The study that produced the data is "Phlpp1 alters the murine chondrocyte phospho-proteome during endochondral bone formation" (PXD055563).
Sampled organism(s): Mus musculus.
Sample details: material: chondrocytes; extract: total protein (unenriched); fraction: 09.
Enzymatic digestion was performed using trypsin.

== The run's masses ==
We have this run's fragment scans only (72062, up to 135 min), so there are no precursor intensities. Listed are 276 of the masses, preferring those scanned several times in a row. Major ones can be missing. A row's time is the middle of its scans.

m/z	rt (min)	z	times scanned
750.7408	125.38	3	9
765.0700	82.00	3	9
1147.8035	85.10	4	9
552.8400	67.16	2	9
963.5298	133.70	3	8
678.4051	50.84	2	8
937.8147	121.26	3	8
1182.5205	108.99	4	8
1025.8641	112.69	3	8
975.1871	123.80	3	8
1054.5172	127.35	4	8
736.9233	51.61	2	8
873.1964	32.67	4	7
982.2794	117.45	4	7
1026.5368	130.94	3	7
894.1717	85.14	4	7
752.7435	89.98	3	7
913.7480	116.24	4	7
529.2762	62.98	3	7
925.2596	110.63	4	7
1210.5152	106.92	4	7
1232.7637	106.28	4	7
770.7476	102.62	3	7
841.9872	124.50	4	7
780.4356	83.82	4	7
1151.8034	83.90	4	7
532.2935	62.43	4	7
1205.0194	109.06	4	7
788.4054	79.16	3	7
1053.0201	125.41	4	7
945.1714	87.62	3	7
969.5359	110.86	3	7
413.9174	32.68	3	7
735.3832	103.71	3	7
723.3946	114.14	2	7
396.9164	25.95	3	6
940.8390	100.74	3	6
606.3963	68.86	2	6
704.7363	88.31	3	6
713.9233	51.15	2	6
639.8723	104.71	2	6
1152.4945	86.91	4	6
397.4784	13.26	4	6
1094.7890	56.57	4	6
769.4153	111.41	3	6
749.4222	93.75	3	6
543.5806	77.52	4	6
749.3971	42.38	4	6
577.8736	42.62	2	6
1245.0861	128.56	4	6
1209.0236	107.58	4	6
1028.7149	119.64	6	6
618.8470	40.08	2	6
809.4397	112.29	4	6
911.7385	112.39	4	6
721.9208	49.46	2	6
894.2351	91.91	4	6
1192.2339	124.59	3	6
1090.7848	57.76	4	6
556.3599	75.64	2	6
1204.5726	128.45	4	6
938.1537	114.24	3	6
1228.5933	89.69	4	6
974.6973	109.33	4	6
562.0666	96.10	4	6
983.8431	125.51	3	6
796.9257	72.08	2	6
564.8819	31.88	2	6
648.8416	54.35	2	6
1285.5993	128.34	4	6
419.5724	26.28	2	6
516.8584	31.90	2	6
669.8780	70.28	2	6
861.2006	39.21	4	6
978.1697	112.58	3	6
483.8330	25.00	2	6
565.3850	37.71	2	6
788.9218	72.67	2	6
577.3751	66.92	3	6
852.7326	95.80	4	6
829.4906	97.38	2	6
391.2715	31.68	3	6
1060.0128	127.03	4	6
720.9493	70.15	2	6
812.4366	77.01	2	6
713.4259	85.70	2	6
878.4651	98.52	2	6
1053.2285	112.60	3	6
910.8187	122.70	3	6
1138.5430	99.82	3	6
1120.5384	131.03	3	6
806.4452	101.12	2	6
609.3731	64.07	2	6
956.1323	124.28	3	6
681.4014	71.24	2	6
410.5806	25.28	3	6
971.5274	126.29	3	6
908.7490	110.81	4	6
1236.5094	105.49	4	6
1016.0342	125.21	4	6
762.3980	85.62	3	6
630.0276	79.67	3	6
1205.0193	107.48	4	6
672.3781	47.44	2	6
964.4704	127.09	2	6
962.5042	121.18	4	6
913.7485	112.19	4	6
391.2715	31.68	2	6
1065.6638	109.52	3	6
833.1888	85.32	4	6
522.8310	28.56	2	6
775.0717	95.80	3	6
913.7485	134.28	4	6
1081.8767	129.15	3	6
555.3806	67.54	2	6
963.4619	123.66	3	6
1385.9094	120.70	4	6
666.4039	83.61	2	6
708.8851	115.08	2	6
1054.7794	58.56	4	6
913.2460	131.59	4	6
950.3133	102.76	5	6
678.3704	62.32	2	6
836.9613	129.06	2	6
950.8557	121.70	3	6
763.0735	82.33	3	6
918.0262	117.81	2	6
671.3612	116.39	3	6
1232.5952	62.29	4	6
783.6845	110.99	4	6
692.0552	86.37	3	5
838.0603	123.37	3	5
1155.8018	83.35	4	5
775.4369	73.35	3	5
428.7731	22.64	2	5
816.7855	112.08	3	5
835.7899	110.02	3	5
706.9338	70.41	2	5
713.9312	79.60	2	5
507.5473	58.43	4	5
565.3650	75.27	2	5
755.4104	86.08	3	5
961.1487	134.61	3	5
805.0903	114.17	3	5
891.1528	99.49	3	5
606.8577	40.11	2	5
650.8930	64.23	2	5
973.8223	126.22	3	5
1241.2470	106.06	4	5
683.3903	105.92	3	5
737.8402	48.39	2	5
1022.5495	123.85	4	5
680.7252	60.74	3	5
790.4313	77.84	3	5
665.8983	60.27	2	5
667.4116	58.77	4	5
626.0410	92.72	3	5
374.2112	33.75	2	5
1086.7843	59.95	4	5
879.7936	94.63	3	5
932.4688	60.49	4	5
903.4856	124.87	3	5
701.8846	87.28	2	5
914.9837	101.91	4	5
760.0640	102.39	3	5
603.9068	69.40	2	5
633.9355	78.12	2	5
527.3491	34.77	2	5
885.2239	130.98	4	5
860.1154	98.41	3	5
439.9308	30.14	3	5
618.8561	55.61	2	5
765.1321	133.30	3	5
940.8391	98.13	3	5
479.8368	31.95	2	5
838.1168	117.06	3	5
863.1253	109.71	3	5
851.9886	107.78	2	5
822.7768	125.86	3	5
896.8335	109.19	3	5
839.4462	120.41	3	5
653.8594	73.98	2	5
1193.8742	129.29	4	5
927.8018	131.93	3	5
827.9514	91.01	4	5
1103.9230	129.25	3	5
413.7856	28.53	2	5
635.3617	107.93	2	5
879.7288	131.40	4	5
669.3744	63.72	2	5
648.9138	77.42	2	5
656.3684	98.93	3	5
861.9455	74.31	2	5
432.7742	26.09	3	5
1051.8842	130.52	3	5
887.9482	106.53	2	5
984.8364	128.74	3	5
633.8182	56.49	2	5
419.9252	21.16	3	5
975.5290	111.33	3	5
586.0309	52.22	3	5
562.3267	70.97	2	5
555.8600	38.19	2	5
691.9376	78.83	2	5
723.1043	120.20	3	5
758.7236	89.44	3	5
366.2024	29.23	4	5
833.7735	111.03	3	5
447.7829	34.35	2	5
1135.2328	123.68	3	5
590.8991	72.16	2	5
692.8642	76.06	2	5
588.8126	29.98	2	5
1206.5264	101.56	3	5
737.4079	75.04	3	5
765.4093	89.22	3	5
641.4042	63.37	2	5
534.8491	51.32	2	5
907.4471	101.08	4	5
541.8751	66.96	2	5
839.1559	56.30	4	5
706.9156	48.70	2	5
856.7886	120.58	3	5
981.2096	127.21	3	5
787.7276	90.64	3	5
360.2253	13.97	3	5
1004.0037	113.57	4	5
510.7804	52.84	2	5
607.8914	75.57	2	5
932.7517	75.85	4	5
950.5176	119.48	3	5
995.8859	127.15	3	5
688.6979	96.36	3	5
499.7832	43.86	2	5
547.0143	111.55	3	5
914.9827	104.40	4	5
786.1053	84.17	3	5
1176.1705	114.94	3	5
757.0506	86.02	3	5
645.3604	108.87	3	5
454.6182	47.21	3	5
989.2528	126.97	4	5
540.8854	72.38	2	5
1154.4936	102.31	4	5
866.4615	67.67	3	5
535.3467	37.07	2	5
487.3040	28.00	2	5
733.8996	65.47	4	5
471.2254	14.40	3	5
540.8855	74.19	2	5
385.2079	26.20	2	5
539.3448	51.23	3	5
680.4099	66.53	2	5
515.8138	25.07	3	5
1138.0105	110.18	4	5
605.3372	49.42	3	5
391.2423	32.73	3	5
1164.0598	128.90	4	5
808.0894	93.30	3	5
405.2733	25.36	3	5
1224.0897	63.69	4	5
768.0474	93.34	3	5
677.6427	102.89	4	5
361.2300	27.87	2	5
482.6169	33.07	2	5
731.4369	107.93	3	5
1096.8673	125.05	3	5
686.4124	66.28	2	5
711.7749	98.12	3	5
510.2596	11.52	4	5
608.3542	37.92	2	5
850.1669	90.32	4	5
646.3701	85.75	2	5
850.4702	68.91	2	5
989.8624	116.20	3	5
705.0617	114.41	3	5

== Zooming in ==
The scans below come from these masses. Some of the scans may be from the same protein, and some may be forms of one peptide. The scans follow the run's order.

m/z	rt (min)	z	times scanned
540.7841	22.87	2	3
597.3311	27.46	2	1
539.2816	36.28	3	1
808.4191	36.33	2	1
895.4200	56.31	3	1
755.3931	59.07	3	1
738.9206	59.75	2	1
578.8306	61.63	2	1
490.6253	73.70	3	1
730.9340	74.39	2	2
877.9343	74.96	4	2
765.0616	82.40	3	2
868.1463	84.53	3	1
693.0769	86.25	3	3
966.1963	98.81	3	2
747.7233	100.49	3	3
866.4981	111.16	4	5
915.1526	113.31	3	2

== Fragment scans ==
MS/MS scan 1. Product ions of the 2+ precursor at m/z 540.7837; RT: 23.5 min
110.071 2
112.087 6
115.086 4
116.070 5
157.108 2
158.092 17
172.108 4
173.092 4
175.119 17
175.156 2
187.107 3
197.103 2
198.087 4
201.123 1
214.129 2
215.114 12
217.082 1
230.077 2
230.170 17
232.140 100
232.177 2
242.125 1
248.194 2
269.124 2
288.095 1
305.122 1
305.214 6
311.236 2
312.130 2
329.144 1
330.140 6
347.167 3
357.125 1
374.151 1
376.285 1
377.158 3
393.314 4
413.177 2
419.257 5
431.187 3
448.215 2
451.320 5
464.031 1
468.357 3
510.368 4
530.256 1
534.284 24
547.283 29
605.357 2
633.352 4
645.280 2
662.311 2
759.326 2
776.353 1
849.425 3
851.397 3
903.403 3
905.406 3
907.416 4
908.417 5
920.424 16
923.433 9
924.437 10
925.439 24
Match: [TMTpro]-NDVTDGR (prob. 99%)
Protein: E3 SUMO-protein ligase RanBP2 (Ranbp2, Q9ERU9)
Peaks accounted for:
- y1, 175.119
- y2, 232.140
- y3, 347.167
- y4, 448.215
- y5, 547.283
- y6, 662.311
- b1, 419.257
- b2, 534.284
- b3, 633.352
- b5, 849.425
- y1-H2O, 157.108
- y1-NH3, 158.092
- y2-H2O, 214.129
- y2-NH3, 215.114
- y3-NH3, 330.140
- y4-NH3, 431.187
- y5-NH3, 530.256
- y6-NH3, 645.280
- a3, 605.357
- int(VT), 201.123
- int(TD), 217.082
- immonium R-NH3, 112.087
- cleaved tag, 305.214

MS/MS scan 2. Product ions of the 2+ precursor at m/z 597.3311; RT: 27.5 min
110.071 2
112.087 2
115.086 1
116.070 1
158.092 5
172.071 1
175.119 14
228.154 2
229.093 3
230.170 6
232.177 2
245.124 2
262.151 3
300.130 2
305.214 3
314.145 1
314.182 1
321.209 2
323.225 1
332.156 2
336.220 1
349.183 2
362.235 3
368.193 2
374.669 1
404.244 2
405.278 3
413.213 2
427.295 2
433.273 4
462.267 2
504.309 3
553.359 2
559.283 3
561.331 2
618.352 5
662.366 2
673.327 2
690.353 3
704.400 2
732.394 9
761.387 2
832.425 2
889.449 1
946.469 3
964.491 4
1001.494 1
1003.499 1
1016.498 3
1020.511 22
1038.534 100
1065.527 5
Match: [TMTpro]-GAAGGNLSSR (prob. 99%)
Protein: Paired amphipathic helix protein Sin3b (Sin3b, Q62141)
Peaks accounted for:
- y1, 175.119
- y2, 262.151
- y3, 349.183
- y4, 462.267
- y7, 690.353
- y8, 761.387
- y9, 832.425
- b1, 362.235
- b2, 433.273
- b3, 504.309
- b4, 561.331
- b5, 618.352
- b6, 732.394
- y1-NH3, 158.092
- y2-NH3, 245.124
- y3-NH3, 332.156
- y5-NH3, 559.283
- y7-NH3, 673.327
- a2, 405.278
- a6, 704.400
- int(GGN), 229.093
- int(AGGN), 300.130
- immonium R-NH3, 112.087
- cleaved tag, 305.214

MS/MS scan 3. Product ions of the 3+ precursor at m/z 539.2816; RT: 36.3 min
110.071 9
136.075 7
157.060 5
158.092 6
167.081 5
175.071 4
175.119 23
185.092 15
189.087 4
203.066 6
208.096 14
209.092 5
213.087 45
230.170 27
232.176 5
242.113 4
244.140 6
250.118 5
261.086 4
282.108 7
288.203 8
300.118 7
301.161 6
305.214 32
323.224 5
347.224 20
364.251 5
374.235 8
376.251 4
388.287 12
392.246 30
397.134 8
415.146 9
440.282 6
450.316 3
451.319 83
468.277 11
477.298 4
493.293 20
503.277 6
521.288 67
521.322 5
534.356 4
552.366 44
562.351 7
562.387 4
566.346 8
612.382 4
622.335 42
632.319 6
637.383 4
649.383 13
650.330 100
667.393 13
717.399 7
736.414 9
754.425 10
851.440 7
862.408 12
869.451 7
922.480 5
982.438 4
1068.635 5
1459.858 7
Match: [TMTpro]-SEEPDSDTK[TMTpro] (prob. 99%)
Protein: E3 SUMO-protein ligase RanBP2 (Ranbp2, Q9ERU9)
Peaks accounted for:
- y1, 451.319
- y2, 552.366
- y3, 667.393
- y4, 754.425
- y5, 869.451
- b1, 392.246
- b2, 521.288
- b3, 650.330
- b5, 862.408
- y2-H2O, 534.356
- y3-H2O, 649.383
- y4-H2O, 736.414
- y5-H2O, 851.440
- b2-H2O, 503.277
- b3-H2O, 632.319
- a1, 364.251
- a2, 493.293
- a3, 622.335
- int(DS-CO), 175.071
- int(PD-CO), 185.092
- int(DS), 203.066
- int(PD), 213.087
- int(PDS-H2O), 282.108
- int(PDS), 300.118
- int(PDSD), 415.146
- cleaved tag, 305.214

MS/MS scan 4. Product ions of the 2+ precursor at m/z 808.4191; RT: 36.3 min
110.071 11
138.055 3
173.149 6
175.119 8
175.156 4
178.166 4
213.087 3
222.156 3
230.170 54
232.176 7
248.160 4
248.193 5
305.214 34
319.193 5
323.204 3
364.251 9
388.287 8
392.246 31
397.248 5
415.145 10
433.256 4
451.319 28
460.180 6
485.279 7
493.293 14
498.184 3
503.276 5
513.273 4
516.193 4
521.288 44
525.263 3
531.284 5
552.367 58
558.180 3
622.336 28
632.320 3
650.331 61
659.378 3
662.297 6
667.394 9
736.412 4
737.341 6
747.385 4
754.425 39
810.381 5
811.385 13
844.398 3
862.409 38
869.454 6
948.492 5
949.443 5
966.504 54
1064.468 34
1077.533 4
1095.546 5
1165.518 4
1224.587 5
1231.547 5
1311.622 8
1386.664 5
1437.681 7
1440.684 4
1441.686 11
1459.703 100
Same neutral mass as scan 3, in a different charge state and at about the same time. The peaks in common include that scan's b2, b3, b5, y1, y2, y3, y4 and y5.
Match: [TMTpro]-SEEPDSDTK[TMTpro] (prob. 99%)
Protein: E3 SUMO-protein ligase RanBP2 (Ranbp2, Q9ERU9)
Peaks accounted for:
- y1, 451.319
- y2, 552.367
- y3, 667.394
- y4, 754.425
- y5, 869.454
- y6, 966.504
- y7, 1095.546
- y8, 1224.587
- b1, 392.246
- b2, 521.288
- b3, 650.331
- b4, 747.385
- b5, 862.409
- b6, 949.443
- b7, 1064.468
- b8, 1165.518
- y4-H2O, 736.412
- y6-H2O, 948.492
- y7-H2O, 1077.533
- b2-H2O, 503.276
- b3-H2O, 632.320
- b5-H2O, 844.398
- a1, 364.251
- a2, 493.293
- a3, 622.336
- int(PD), 213.087
- int(PDSD), 415.145
- int(PDSDT), 516.193
- cleaved tag, 305.214

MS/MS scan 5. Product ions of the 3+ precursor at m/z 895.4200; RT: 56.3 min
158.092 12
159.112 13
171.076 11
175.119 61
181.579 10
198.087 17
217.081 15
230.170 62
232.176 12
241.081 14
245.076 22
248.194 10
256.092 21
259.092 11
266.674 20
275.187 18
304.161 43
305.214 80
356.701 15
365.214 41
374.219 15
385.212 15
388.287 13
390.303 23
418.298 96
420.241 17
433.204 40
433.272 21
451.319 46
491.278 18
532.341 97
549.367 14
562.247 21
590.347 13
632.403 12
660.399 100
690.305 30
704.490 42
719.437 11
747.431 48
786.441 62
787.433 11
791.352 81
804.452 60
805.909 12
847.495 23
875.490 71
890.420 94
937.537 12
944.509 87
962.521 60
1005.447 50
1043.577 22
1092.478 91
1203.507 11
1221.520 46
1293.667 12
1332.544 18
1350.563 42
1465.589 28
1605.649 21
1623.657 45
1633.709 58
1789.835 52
Match: [TMTpro]-LNQSGASVGTDEESDVTQEEER (prob. 99%)
Protein: E3 SUMO-protein ligase RanBP2 (Ranbp2, Q9ERU9)
Peaks accounted for:
- y1, 175.119
- y2, 304.161
- y3, 433.204
- y4, 562.247
- y5, 690.305
- y6, 791.352
- y7, 890.420
- y8, 1005.447
- y9, 1092.478
- y10, 1221.520
- y11, 1350.563
- y12, 1465.589
- y14, 1623.657
- b1, 418.298
- b2, 532.341
- b3, 660.399
- b4, 747.431
- b5, 804.452
- b6, 875.490
- b7, 962.521
- y1-NH3, 158.092
- y10-H2O, 1203.507
- y11-H2O, 1332.544
- y14-H2O, 1605.649
- b5-H2O, 786.441
- b5-NH3, 787.433
- b7-H2O, 944.509
- b8-H2O, 1043.577
- a1, 390.303
- a3, 632.403
- a4, 719.437
- a6, 847.495
- int(TD), 217.081
- int(EE-H2O), 241.081
- int(DE), 245.076
- int(EE), 259.092
- cleaved tag, 305.214

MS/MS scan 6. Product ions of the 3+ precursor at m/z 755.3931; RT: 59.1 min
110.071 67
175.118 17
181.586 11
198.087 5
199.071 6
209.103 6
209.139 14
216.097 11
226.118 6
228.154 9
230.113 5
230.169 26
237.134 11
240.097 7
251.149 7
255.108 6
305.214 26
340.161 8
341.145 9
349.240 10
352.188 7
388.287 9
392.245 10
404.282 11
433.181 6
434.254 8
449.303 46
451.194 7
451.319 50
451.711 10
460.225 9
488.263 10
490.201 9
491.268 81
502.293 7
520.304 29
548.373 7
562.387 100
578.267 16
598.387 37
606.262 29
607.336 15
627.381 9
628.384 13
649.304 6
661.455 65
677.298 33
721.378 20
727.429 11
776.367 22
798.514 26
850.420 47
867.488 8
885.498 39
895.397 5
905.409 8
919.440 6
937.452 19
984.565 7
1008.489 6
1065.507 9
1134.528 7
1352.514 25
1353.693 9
Match: [TMTpro]-SQSNESAGSQVGTEFK[TMTpro] (prob. 99%)
Protein: E3 SUMO-protein ligase RanBP2 (Ranbp2, Q9ERU9)
Peaks accounted for:
- y1, 451.319
- y2, 598.387
- y3, 727.429
- y5, 885.498
- y6, 984.565
- b1, 392.245
- b2, 520.304
- b3, 607.336
- b4, 721.378
- b5, 850.420
- b6, 937.452
- b7, 1008.489
- b8, 1065.507
- y5-H2O, 867.488
- b2-H2O, 502.293
- b6-H2O, 919.440
- b9-H2O, 1134.528
- int(SAG-H2O), 198.087
- int(SAG), 216.097
- cleaved tag, 305.214

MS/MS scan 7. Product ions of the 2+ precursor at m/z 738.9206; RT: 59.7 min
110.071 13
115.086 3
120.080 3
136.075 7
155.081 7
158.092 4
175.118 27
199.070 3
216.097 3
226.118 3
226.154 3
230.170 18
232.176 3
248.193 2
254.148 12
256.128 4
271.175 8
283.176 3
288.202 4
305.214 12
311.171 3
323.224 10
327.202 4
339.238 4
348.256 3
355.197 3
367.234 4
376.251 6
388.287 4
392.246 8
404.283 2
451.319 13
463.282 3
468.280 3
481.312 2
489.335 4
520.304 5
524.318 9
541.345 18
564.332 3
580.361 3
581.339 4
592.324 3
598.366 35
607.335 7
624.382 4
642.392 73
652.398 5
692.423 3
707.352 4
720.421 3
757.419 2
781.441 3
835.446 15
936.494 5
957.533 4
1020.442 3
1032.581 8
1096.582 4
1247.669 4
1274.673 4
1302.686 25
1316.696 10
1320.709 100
Match: [TMTpro]-SQSIDTPGVIR (prob. 99%)
Protein: Paired amphipathic helix protein Sin3b (Sin3b, Q62141)
Peaks accounted for:
- y1, 175.118
- y2, 288.202
- y5, 541.345
- y5²⁺, 271.175
- y6, 642.392
- y7, 757.419
- y9, 957.533
- b1, 392.246
- b2, 520.304
- b3, 607.335
- b4, 720.421
- b5, 835.446
- b6, 936.494
- y1-NH3, 158.092
- y5-NH3, 524.318
- y6-H2O, 624.382
- a4, 692.423
- int(PGV), 254.148
- int(TPG), 256.128
- int(TPGV), 355.197
- int(PGVI), 367.234
- cleaved tag, 305.214

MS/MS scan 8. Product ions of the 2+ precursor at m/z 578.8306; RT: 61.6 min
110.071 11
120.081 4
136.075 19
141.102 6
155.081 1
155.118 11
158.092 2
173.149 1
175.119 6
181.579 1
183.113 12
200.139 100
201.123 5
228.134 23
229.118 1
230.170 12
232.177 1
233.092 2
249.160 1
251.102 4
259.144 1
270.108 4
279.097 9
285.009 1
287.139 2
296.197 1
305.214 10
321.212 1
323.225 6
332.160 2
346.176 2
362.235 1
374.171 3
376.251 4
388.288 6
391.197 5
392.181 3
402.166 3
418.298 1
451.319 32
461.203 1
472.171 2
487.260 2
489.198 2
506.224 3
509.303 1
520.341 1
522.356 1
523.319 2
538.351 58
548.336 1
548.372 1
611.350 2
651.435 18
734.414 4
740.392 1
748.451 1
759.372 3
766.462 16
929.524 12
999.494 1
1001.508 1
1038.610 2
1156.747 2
Match: NIYDISK[TMTpro] (prob. 98%)
Protein: Metastasis-associated protein MTA1 (Mta1, Q8K4B0)
Peaks accounted for:
- y1, 451.319
- y2, 538.351
- y3, 651.435
- y4, 766.462
- y5, 929.524
- b2, 228.134
- b3, 391.197
- b4, 506.224
- y2-H2O, 520.341
- y4-H2O, 748.451
- b3-NH3, 374.171
- b4-NH3, 489.198
- a2, 200.139
- int(IS-H2O), 183.113
- int(IS), 201.123
- int(DI), 229.118
- int(YD-CO), 251.102
- int(YD), 279.097
- int(IYD), 392.181
- immonium Y, 136.075
- cleaved tag, 305.214

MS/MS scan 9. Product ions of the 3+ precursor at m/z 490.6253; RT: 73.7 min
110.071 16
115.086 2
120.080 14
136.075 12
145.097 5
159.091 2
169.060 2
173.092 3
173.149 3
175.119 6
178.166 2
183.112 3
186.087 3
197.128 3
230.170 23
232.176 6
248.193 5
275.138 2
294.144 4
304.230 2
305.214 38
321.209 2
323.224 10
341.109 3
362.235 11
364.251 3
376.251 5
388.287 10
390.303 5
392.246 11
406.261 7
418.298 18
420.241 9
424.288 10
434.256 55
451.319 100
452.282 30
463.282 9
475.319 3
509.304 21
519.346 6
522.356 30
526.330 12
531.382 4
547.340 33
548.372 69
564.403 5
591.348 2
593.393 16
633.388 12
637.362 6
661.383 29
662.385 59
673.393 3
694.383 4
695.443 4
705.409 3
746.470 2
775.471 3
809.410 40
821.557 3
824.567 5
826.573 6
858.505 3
Match: [TMTpro]-FGQGDLPK[TMTpro] (prob. 99%)
Protein: E3 SUMO-protein ligase RanBP2 (Ranbp2, Q9ERU9)
Peaks accounted for:
- y1, 451.319
- y2, 548.372
- b1, 452.282
- b2, 509.304
- b3, 637.362
- b4, 694.383
- b5, 809.410
- a1, 424.288
- immonium F, 120.080
- cleaved tag, 305.214

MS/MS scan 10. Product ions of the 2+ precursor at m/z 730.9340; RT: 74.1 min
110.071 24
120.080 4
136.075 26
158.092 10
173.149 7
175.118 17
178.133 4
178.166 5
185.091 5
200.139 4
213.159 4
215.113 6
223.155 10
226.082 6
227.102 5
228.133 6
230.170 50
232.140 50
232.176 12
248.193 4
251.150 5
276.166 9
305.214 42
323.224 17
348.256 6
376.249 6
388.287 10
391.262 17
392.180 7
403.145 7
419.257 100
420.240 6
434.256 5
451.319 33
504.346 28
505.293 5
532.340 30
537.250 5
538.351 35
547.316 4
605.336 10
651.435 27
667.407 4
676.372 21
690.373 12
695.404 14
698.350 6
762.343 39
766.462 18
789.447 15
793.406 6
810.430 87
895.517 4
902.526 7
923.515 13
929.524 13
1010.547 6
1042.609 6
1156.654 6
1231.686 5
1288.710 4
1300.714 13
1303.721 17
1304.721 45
Compared with scan 8, the neutral mass is about 304.21 Da heavier. The peaks in common include scan 8's y1, y2, y3, y4 and y5. Moved by the same mass: scan 8's b2 to 532.340, b3 to 695.404, b4 to 810.430.
Match: [TMTpro]-NIYDISK[TMTpro] (prob. 99%)
Protein: Metastasis-associated protein MTA1 (Mta1, Q8K4B0)
Peaks accounted for:
- y1, 451.319
- y2, 538.351
- y3, 651.435
- y4, 766.462
- y5, 929.524
- y6, 1042.609
- b1, 419.257
- b2, 532.340
- b3, 695.404
- b4, 810.430
- b5, 923.515
- b6, 1010.547
- b4-NH3, 793.406
- a1, 391.262
- a2, 504.346
- a3, 667.407
- a5, 895.517
- int(IYD), 392.180
- immonium Y, 136.075
- cleaved tag, 305.214

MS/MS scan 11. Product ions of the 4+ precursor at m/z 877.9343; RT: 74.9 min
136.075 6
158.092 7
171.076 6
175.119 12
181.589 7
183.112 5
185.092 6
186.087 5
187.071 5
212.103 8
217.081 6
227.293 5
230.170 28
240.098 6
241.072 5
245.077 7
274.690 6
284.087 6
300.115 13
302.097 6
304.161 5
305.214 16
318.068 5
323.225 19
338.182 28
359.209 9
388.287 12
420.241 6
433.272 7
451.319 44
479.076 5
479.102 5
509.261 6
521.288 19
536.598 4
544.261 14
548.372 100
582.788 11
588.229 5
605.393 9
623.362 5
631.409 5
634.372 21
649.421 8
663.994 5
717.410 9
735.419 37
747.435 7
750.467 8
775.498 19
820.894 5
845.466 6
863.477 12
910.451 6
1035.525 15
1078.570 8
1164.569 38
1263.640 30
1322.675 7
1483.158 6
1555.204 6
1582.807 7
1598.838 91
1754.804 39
Match: [TMTpro]-TDLTQGDEVIDTTSEAGETSSTSETTPK[TMTpro] (prob. 90%)
Protein: E3 SUMO-protein ligase RanBP2 (Ranbp2, Q9ERU9)
Peaks accounted for:
- y1, 451.319
- y2, 548.372
- y2²⁺, 274.690
- y3, 649.421
- y4, 750.467
- b2, 521.288
- b3, 634.372
- b4, 735.419
- b5, 863.477
- b7, 1035.525
- b8, 1164.569
- b9, 1263.640
- y3-H2O, 631.409
- b4-H2O, 717.410
- b5-H2O, 845.466
- int(QG-CO), 158.092
- int(QG), 186.087
- int(GE), 187.071
- int(DT), 217.081
- int(DE), 245.077
- int(GDE-H2O), 284.087
- int(GDE), 302.097
- cleaved tag, 305.214

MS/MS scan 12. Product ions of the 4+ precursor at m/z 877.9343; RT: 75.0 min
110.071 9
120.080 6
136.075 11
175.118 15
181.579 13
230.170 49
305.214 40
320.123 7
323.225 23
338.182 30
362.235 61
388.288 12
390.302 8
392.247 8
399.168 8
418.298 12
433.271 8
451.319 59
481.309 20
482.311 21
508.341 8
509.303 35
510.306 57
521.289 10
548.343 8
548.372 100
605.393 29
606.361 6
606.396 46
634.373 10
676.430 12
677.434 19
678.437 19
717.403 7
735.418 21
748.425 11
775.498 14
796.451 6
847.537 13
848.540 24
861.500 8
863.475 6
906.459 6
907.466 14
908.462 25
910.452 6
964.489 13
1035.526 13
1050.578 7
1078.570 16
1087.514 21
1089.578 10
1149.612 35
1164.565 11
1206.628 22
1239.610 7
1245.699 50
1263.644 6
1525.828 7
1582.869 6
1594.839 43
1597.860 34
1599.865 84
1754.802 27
The same precursor as scan 11 and at about the same time. The peaks in common include scan 11's b3, b4, b5, b7, b8, b9, y1 and y2.
Match: [TMTpro]-TDLTQGDEVIDTTSEAGETSSTSETTPK[TMTpro] (prob. 90%)
Protein: E3 SUMO-protein ligase RanBP2 (Ranbp2, Q9ERU9)
Peaks accounted for:
- y1, 451.319
- y2, 548.372
- b2, 521.289
- b3, 634.373
- b4, 735.418
- b5, 863.475
- b7, 1035.526
- b8, 1164.565
- b9, 1263.644
- y5-H2O, 861.500
- b4-H2O, 717.403
- cleaved tag, 305.214

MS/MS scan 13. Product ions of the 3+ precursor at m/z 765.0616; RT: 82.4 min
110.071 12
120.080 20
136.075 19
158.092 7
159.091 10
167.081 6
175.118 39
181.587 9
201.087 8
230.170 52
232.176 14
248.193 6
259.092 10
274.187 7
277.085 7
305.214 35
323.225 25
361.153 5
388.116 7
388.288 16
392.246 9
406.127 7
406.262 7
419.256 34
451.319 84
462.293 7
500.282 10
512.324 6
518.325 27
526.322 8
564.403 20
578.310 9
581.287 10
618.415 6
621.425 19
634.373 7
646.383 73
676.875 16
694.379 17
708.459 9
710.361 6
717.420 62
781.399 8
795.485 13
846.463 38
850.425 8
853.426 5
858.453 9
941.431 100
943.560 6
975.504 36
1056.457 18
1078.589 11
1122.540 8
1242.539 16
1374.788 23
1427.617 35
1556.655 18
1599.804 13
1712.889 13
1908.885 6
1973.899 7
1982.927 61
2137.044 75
Match: [TMTpro]-K[TMTpro]EGQWDC[Carbamidomethyl]SLC[Carbamidomethyl]FVR (prob. 99%)
Protein: E3 SUMO-protein ligase RanBP2 (Ranbp2, Q9ERU9)
Peaks accounted for:
- y1, 175.118
- y2, 274.187
- y4, 581.287
- y6, 781.399
- y7, 941.431
- y8, 1056.457
- y9, 1242.539
- y11, 1427.617
- y12, 1556.655
- b3²⁺, 462.293
- b4²⁺, 526.322
- b6²⁺, 676.875
- b8, 1599.804
- b9, 1712.889
- y1-NH3, 158.092
- int(C[Carbamidomethyl]SL), 361.153
- immonium F, 120.080
- immonium W, 159.091
- cleaved tag, 305.214

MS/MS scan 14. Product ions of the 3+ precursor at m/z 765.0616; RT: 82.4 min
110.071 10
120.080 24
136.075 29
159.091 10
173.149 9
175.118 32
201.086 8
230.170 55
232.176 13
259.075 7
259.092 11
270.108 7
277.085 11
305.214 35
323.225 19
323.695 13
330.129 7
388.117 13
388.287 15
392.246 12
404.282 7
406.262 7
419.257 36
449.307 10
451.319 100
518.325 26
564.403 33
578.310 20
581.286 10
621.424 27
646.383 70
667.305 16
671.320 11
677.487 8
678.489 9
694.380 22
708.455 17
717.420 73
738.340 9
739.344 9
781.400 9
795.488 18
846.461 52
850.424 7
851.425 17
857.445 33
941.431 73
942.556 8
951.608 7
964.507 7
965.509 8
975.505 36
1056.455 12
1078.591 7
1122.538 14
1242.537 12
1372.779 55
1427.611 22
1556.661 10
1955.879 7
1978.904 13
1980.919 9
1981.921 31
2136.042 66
The same precursor as scan 13 and at about the same time. The peaks in common include scan 13's y1, y4, y6, y7, y8, y9, y11 and y12.
Match: [TMTpro]-K[TMTpro]EGQWDC[Carbamidomethyl]SLC[Carbamidomethyl]FVR (prob. 99%)
Protein: E3 SUMO-protein ligase RanBP2 (Ranbp2, Q9ERU9)
Peaks accounted for:
- y1, 175.118
- y4, 581.286
- y6, 781.400
- y7, 941.431
- y8, 1056.455
- y9, 1242.537
- y11, 1427.611
- y12, 1556.661
- immonium F, 120.080
- immonium W, 159.091
- cleaved tag, 305.214

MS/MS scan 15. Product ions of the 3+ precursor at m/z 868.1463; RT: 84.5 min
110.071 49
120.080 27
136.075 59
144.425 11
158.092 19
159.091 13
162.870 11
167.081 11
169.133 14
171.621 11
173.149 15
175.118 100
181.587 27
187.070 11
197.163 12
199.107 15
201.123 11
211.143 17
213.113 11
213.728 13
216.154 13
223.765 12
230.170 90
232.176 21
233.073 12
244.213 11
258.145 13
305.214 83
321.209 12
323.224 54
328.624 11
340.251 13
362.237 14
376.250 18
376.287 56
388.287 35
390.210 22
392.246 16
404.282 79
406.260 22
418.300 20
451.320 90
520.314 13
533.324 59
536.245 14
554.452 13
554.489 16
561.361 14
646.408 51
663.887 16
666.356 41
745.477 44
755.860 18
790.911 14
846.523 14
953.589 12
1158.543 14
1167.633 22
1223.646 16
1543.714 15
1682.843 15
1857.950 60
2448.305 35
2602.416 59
Match: [TMTpro]-VELVTGEEDEK[TMTpro]VLYSQR (prob. 99%)
Protein: E3 SUMO-protein ligase RanBP2 (Ranbp2, Q9ERU9)
Peaks accounted for:
- y1, 175.118
- y3, 390.210
- y5, 666.356
- y8²⁺, 663.887
- y13, 1857.950
- b1, 404.282
- b2, 533.324
- b3, 646.408
- b4, 745.477
- b5, 846.523
- y1-NH3, 158.092
- y4-NH3, 536.245
- y11-NH3, 1682.843
- a1, 376.287
- prec, 2602.416
- int(VTG), 258.145
- immonium Y, 136.075
- cleaved tag, 305.214

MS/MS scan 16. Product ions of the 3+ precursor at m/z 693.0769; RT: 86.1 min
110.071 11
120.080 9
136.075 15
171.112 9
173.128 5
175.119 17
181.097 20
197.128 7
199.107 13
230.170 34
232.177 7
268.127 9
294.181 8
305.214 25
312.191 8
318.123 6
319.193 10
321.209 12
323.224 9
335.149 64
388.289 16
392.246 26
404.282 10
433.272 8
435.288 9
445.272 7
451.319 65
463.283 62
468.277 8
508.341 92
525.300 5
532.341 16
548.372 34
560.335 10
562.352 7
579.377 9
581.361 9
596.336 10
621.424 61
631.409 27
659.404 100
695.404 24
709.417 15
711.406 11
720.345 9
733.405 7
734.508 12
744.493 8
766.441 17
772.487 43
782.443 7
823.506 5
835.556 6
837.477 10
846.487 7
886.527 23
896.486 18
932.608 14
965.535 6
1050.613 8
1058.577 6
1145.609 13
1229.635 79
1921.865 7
Match: [TMTpro]-SAPVINN[Deamidated]GSPTILGK[TMTpro] (prob. 95%)
Protein: Metastasis-associated protein MTA1 (Mta1, Q8K4B0)
Peaks accounted for:
- y1, 451.319
- y2, 508.341
- y3, 621.424
- y4, 734.508
- y5, 835.556
- y6, 932.608
- b1, 392.246
- b2, 463.283
- b3, 560.335
- b4, 659.404
- b5, 772.487
- b6, 886.527
- b8, 1058.577
- b9, 1145.609
- b2-H2O, 445.272
- a2, 435.288
- a3, 532.341
- a4, 631.409
- a5, 744.493
- int(LG), 171.112
- int(PT-H2O), 181.097
- int(PV), 197.128
- int(PT), 199.107
- int(PTI-H2O), 294.181
- int(PTI), 312.191
- cleaved tag, 305.214

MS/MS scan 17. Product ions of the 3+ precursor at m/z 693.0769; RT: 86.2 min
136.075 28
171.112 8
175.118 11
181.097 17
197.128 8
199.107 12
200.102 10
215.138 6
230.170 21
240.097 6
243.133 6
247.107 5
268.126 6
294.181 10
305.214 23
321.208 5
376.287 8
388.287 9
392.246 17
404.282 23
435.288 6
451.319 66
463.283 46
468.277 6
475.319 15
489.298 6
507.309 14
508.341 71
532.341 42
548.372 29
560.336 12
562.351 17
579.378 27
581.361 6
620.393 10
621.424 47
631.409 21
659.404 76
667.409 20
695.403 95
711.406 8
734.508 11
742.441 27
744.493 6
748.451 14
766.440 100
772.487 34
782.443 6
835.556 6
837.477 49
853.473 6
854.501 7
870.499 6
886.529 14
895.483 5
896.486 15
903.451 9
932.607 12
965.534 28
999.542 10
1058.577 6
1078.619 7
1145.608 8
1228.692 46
The same precursor as scan 16 and at about the same time. Shared peaks include scan 16's b8, b9, y1, y2, y3, y4, y5 and y6.
Match: [TMTpro]-SAPVINN[Deamidated]GSPTILGK[TMTpro] (prob. 90%)
Protein: Metastasis-associated protein MTA1 (Mta1, Q8K4B0)
Peaks accounted for:
- y1, 451.319
- y2, 508.341
- y3, 621.424
- y4, 734.508
- y5, 835.556
- y6, 932.607
- b1, 392.246
- b2, 463.283
- b3, 560.336
- b4, 659.404
- b5, 772.487
- b6, 886.529
- b8, 1058.577
- b9, 1145.608
- a2, 435.288
- a3, 532.341
- a4, 631.409
- a5, 744.493
- cleaved tag, 305.214

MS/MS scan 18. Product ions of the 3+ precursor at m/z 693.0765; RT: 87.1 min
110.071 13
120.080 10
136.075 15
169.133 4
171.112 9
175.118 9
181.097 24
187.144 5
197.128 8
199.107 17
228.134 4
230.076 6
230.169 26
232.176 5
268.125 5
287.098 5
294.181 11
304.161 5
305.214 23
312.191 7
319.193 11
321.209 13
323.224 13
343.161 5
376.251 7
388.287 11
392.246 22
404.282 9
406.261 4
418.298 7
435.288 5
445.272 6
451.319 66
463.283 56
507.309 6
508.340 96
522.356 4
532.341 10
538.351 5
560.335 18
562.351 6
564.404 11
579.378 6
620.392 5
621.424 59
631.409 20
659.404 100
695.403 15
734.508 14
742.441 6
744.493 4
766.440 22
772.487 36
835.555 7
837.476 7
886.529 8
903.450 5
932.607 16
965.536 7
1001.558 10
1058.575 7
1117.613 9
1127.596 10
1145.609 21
The same precursor as scan 16. The peaks in common include that scan's b8, b9, y1, y2, y3, y4, y5 and y6.
Match: [TMTpro]-SAPVINN[Deamidated]GSPTILGK[TMTpro] (prob. 98%)
Protein: Metastasis-associated protein MTA1 (Mta1, Q8K4B0)
Peaks accounted for:
- y1, 451.319
- y2, 508.340
- y3, 621.424
- y4, 734.508
- y5, 835.555
- y6, 932.607
- b1, 392.246
- b2, 463.283
- b3, 560.335
- b4, 659.404
- b5, 772.487
- b6, 886.529
- b7, 1001.558
- b8, 1058.575
- b9, 1145.609
- b2-H2O, 445.272
- b9-H2O, 1127.596
- a2, 435.288
- a3, 532.341
- a4, 631.409
- a5, 744.493
- a9, 1117.613
- int(PV-CO), 169.133
- int(LG), 171.112
- int(PT-H2O), 181.097
- int(PV), 197.128
- int(PT), 199.107
- int(IN), 228.134
- int(NN[Deamidated]), 230.076
- int(NN[Deamidated]G), 287.098
- int(PTI-H2O), 294.181
- int(PTI), 312.191
- int(INN[Deamidated]), 343.161
- cleaved tag, 305.214

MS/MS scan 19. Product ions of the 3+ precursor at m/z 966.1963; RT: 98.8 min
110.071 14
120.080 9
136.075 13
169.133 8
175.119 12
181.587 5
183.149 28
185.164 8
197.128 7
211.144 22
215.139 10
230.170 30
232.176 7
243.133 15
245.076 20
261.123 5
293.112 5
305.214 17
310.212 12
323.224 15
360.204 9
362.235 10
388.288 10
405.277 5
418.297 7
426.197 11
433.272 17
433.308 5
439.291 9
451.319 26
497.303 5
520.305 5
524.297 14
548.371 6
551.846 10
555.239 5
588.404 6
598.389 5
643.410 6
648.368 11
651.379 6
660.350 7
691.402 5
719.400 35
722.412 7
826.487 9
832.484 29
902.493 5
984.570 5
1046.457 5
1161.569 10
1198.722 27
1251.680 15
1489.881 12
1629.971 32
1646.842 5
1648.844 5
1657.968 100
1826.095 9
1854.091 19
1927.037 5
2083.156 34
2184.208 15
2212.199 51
Match: [TMTpro]-QSQALPLRPPPPAPVNDEPIVIED (prob. 99%)
Protein: Metastasis-associated protein MTA1 (Mta1, Q8K4B0)
Peaks accounted for:
- b1, 433.272
- b2, 520.305
- b3, 648.368
- b4, 719.400
- b5, 832.484
- b8, 1198.722
- b11, 1489.881
- b13, 1657.968
- b15, 1854.091
- b16²⁺, 984.570
- b17, 2083.156
- b18, 2212.199
- y2-H2O, 245.076
- a1, 405.277
- a4, 691.402
- a13, 1629.971
- a15, 1826.095
- a18, 2184.208
- int(PV-CO), 169.133
- int(LP-CO), 183.149
- int(PV), 197.128
- int(LP), 211.144
- int(IE-CO), 215.139
- int(IE), 243.133
- int(PIV), 310.212
- int(PVND), 426.197
- int(PVNDE), 555.239
- cleaved tag, 305.214

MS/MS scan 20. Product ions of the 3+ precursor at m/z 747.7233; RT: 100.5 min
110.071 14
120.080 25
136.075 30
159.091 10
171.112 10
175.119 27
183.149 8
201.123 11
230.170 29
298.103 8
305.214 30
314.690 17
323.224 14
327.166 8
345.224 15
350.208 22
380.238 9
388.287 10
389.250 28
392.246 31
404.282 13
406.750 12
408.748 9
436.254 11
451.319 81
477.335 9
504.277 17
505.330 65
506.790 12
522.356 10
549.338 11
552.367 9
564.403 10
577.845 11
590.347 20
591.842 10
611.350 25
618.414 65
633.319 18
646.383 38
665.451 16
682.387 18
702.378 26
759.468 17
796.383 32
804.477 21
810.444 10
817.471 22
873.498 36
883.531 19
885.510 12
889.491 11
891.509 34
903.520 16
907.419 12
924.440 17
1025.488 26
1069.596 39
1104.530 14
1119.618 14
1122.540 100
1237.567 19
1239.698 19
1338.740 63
Match: [TMTpro]-SLLEGSIDPTQYEDTLR (prob. 99%)
Protein: Paired amphipathic helix protein Sin3b (Sin3b, Q62141)
Peaks accounted for:
- y1, 175.119
- y3, 389.250
- y4, 504.277
- y5, 633.319
- y6, 796.383
- y7, 924.440
- y8, 1025.488
- y9, 1122.540
- y10, 1237.567
- b1, 392.246
- b2, 505.330
- b3, 618.414
- b5, 804.477
- b6, 891.509
- b8, 1119.618
- y7-NH3, 907.419
- y9-H2O, 1104.530
- b6-H2O, 873.498
- a2, 477.335
- int(SI), 201.123
- int(PTQ), 327.166
- immonium Y, 136.075
- cleaved tag, 305.214

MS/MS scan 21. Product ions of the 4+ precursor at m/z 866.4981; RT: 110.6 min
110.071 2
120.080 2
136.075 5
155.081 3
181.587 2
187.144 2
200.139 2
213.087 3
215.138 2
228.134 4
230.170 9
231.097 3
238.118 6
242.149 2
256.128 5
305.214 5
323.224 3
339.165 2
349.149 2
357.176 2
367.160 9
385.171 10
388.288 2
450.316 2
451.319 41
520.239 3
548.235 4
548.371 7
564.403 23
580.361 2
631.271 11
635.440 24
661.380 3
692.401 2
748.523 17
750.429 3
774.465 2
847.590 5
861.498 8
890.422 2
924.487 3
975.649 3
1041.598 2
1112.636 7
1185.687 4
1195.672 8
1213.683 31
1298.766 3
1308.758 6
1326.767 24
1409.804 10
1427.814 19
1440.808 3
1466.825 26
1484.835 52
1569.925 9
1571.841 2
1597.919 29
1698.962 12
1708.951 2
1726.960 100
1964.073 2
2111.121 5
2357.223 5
Match: unknown

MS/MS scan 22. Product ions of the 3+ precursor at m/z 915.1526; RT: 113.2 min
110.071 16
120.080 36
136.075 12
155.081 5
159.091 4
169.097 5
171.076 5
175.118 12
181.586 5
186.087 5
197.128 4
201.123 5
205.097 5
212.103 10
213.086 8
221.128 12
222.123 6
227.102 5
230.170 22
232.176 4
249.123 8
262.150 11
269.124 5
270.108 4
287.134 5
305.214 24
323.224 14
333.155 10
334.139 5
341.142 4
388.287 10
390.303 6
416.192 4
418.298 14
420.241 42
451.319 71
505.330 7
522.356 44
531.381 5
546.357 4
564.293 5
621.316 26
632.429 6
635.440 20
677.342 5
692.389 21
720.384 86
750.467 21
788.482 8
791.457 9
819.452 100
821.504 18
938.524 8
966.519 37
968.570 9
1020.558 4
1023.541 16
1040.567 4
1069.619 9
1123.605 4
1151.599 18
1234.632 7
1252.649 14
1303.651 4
Match: [TMTpro]-N[Deamidated]GSGVVFGQTSSTFTFADLAK[TMTpro] (prob. 99%)
Protein: E3 SUMO-protein ligase RanBP2 (Ranbp2, Q9ERU9)
Peaks accounted for:
- y1, 451.319
- y2, 522.356
- y3, 635.440
- y4, 750.467
- y5, 821.504
- y6, 968.570
- y7, 1069.619
- b1, 420.241
- b3, 564.293
- b4, 621.316
- b5, 720.384
- b6, 819.452
- b7, 966.519
- b8, 1023.541
- b9, 1151.599
- b10, 1252.649
- y2-NH3, 505.330
- b10-H2O, 1234.632
- a5, 692.389
- a6, 791.457
- a7, 938.524
- a9, 1123.605
- int(GQ), 186.087
- int(FG), 205.097
- int(TF-CO), 221.128
- int(TF), 249.123
- int(GQT-H2O), 269.124
- int(GQT), 287.134
- int(FGQ), 333.155
- int(FAD), 334.139
- immonium F, 120.080
- cleaved tag, 305.214

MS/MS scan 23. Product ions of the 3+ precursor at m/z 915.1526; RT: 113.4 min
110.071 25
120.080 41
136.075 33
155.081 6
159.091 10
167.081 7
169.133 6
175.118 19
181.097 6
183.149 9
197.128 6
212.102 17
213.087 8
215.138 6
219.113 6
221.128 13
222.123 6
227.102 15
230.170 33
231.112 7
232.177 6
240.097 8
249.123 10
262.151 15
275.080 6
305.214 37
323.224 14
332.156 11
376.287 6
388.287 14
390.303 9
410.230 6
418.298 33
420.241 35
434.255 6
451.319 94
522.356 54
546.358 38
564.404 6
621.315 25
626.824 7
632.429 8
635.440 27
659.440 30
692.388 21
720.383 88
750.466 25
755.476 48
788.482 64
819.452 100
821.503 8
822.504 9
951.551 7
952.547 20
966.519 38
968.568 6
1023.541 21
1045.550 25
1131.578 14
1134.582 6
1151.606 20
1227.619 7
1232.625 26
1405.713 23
Same precursor as scan 22 and at about the same time. Shared peaks include that scan's b8, b9, y1, y2, y3, y4, y5 and y6.
Match: [TMTpro]-N[Deamidated]GSGVVFGQTSSTFTFADLAK[TMTpro] (prob. 99%)
Protein: E3 SUMO-protein ligase RanBP2 (Ranbp2, Q9ERU9)
Peaks accounted for:
- y1, 451.319
- y2, 522.356
- y3, 635.440
- y4, 750.466
- y5, 821.503
- y6, 968.568
- b1, 420.241
- b4, 621.315
- b5, 720.383
- b6, 819.452
- b7, 966.519
- b8, 1023.541
- b9, 1151.606
- y6-NH3, 951.551
- b9-NH3, 1134.582
- a5, 692.388
- int(FA), 219.113
- int(TF-CO), 221.128
- int(TF-H2O), 231.112
- int(TF), 249.123
- immonium F, 120.080
- cleaved tag, 305.214

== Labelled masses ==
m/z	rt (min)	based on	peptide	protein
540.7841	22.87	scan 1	[TMTpro]-NDVTDGR	Ranbp2
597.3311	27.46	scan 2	[TMTpro]-GAAGGNLSSR	Sin3b
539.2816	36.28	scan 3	[TMTpro]-SEEPDSDTK[TMTpro]	Ranbp2
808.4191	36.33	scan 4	[TMTpro]-SEEPDSDTK[TMTpro]	Ranbp2
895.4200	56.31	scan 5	[TMTpro]-LNQSGASVGTDEESDVTQEEER	Ranbp2
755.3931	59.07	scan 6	[TMTpro]-SQSNESAGSQVGTEFK[TMTpro]	Ranbp2
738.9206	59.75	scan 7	[TMTpro]-SQSIDTPGVIR	Sin3b
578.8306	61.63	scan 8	NIYDISK[TMTpro]	Mta1
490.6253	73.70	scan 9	[TMTpro]-FGQGDLPK[TMTpro]	Ranbp2
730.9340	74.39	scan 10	[TMTpro]-NIYDISK[TMTpro]	Mta1
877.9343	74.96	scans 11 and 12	[TMTpro]-TDLTQGDEVIDTTSEAGETSSTSETTPK[TMTpro]	Ranbp2
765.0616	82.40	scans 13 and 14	[TMTpro]-K[TMTpro]EGQWDC[Carbamidomethyl]SLC[Carbamidomethyl]FVR	Ranbp2
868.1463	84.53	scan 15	[TMTpro]-VELVTGEEDEK[TMTpro]VLYSQR	Ranbp2
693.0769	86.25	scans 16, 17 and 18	[TMTpro]-SAPVINN[Deamidated]GSPTILGK[TMTpro]	Mta1
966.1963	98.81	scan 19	[TMTpro]-QSQALPLRPPPPAPVNDEPIVIED	Mta1
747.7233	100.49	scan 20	[TMTpro]-SLLEGSIDPTQYEDTLR	Sin3b
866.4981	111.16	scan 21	unknown	-
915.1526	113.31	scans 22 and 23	[TMTpro]-N[Deamidated]GSGVVFGQTSSTFTFADLAK[TMTpro]	Ranbp2

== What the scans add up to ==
- Scans 1, 3, 4, 5, 6, 9, 11, 12, 13, 14, 15, 22 and 23: 9 peptides of E3 SUMO-protein ligase RanBP2 (Ranbp2, Q9ERU9). These scans cover residues 107-113, 1449-1456, 1558-1570, 1662-1677, 1769-1789, 1860-1876, 2121-2142, 2317-2344 and 2628-2636 of its 3053 residues.
- Scans 2, 7 and 20: 3 peptides of Paired amphipathic helix protein Sin3b (Sin3b, Q62141). These scans cover residues 67-77, 794-810 and 857-866 of its 1098 residues.
- Scans 8, 10, 16, 17, 18 and 19: 3 peptides of Metastasis-associated protein MTA1 (Mta1, Q8K4B0). These scans cover residues 261-267, 568-582 and 692-715 of its 715 residues.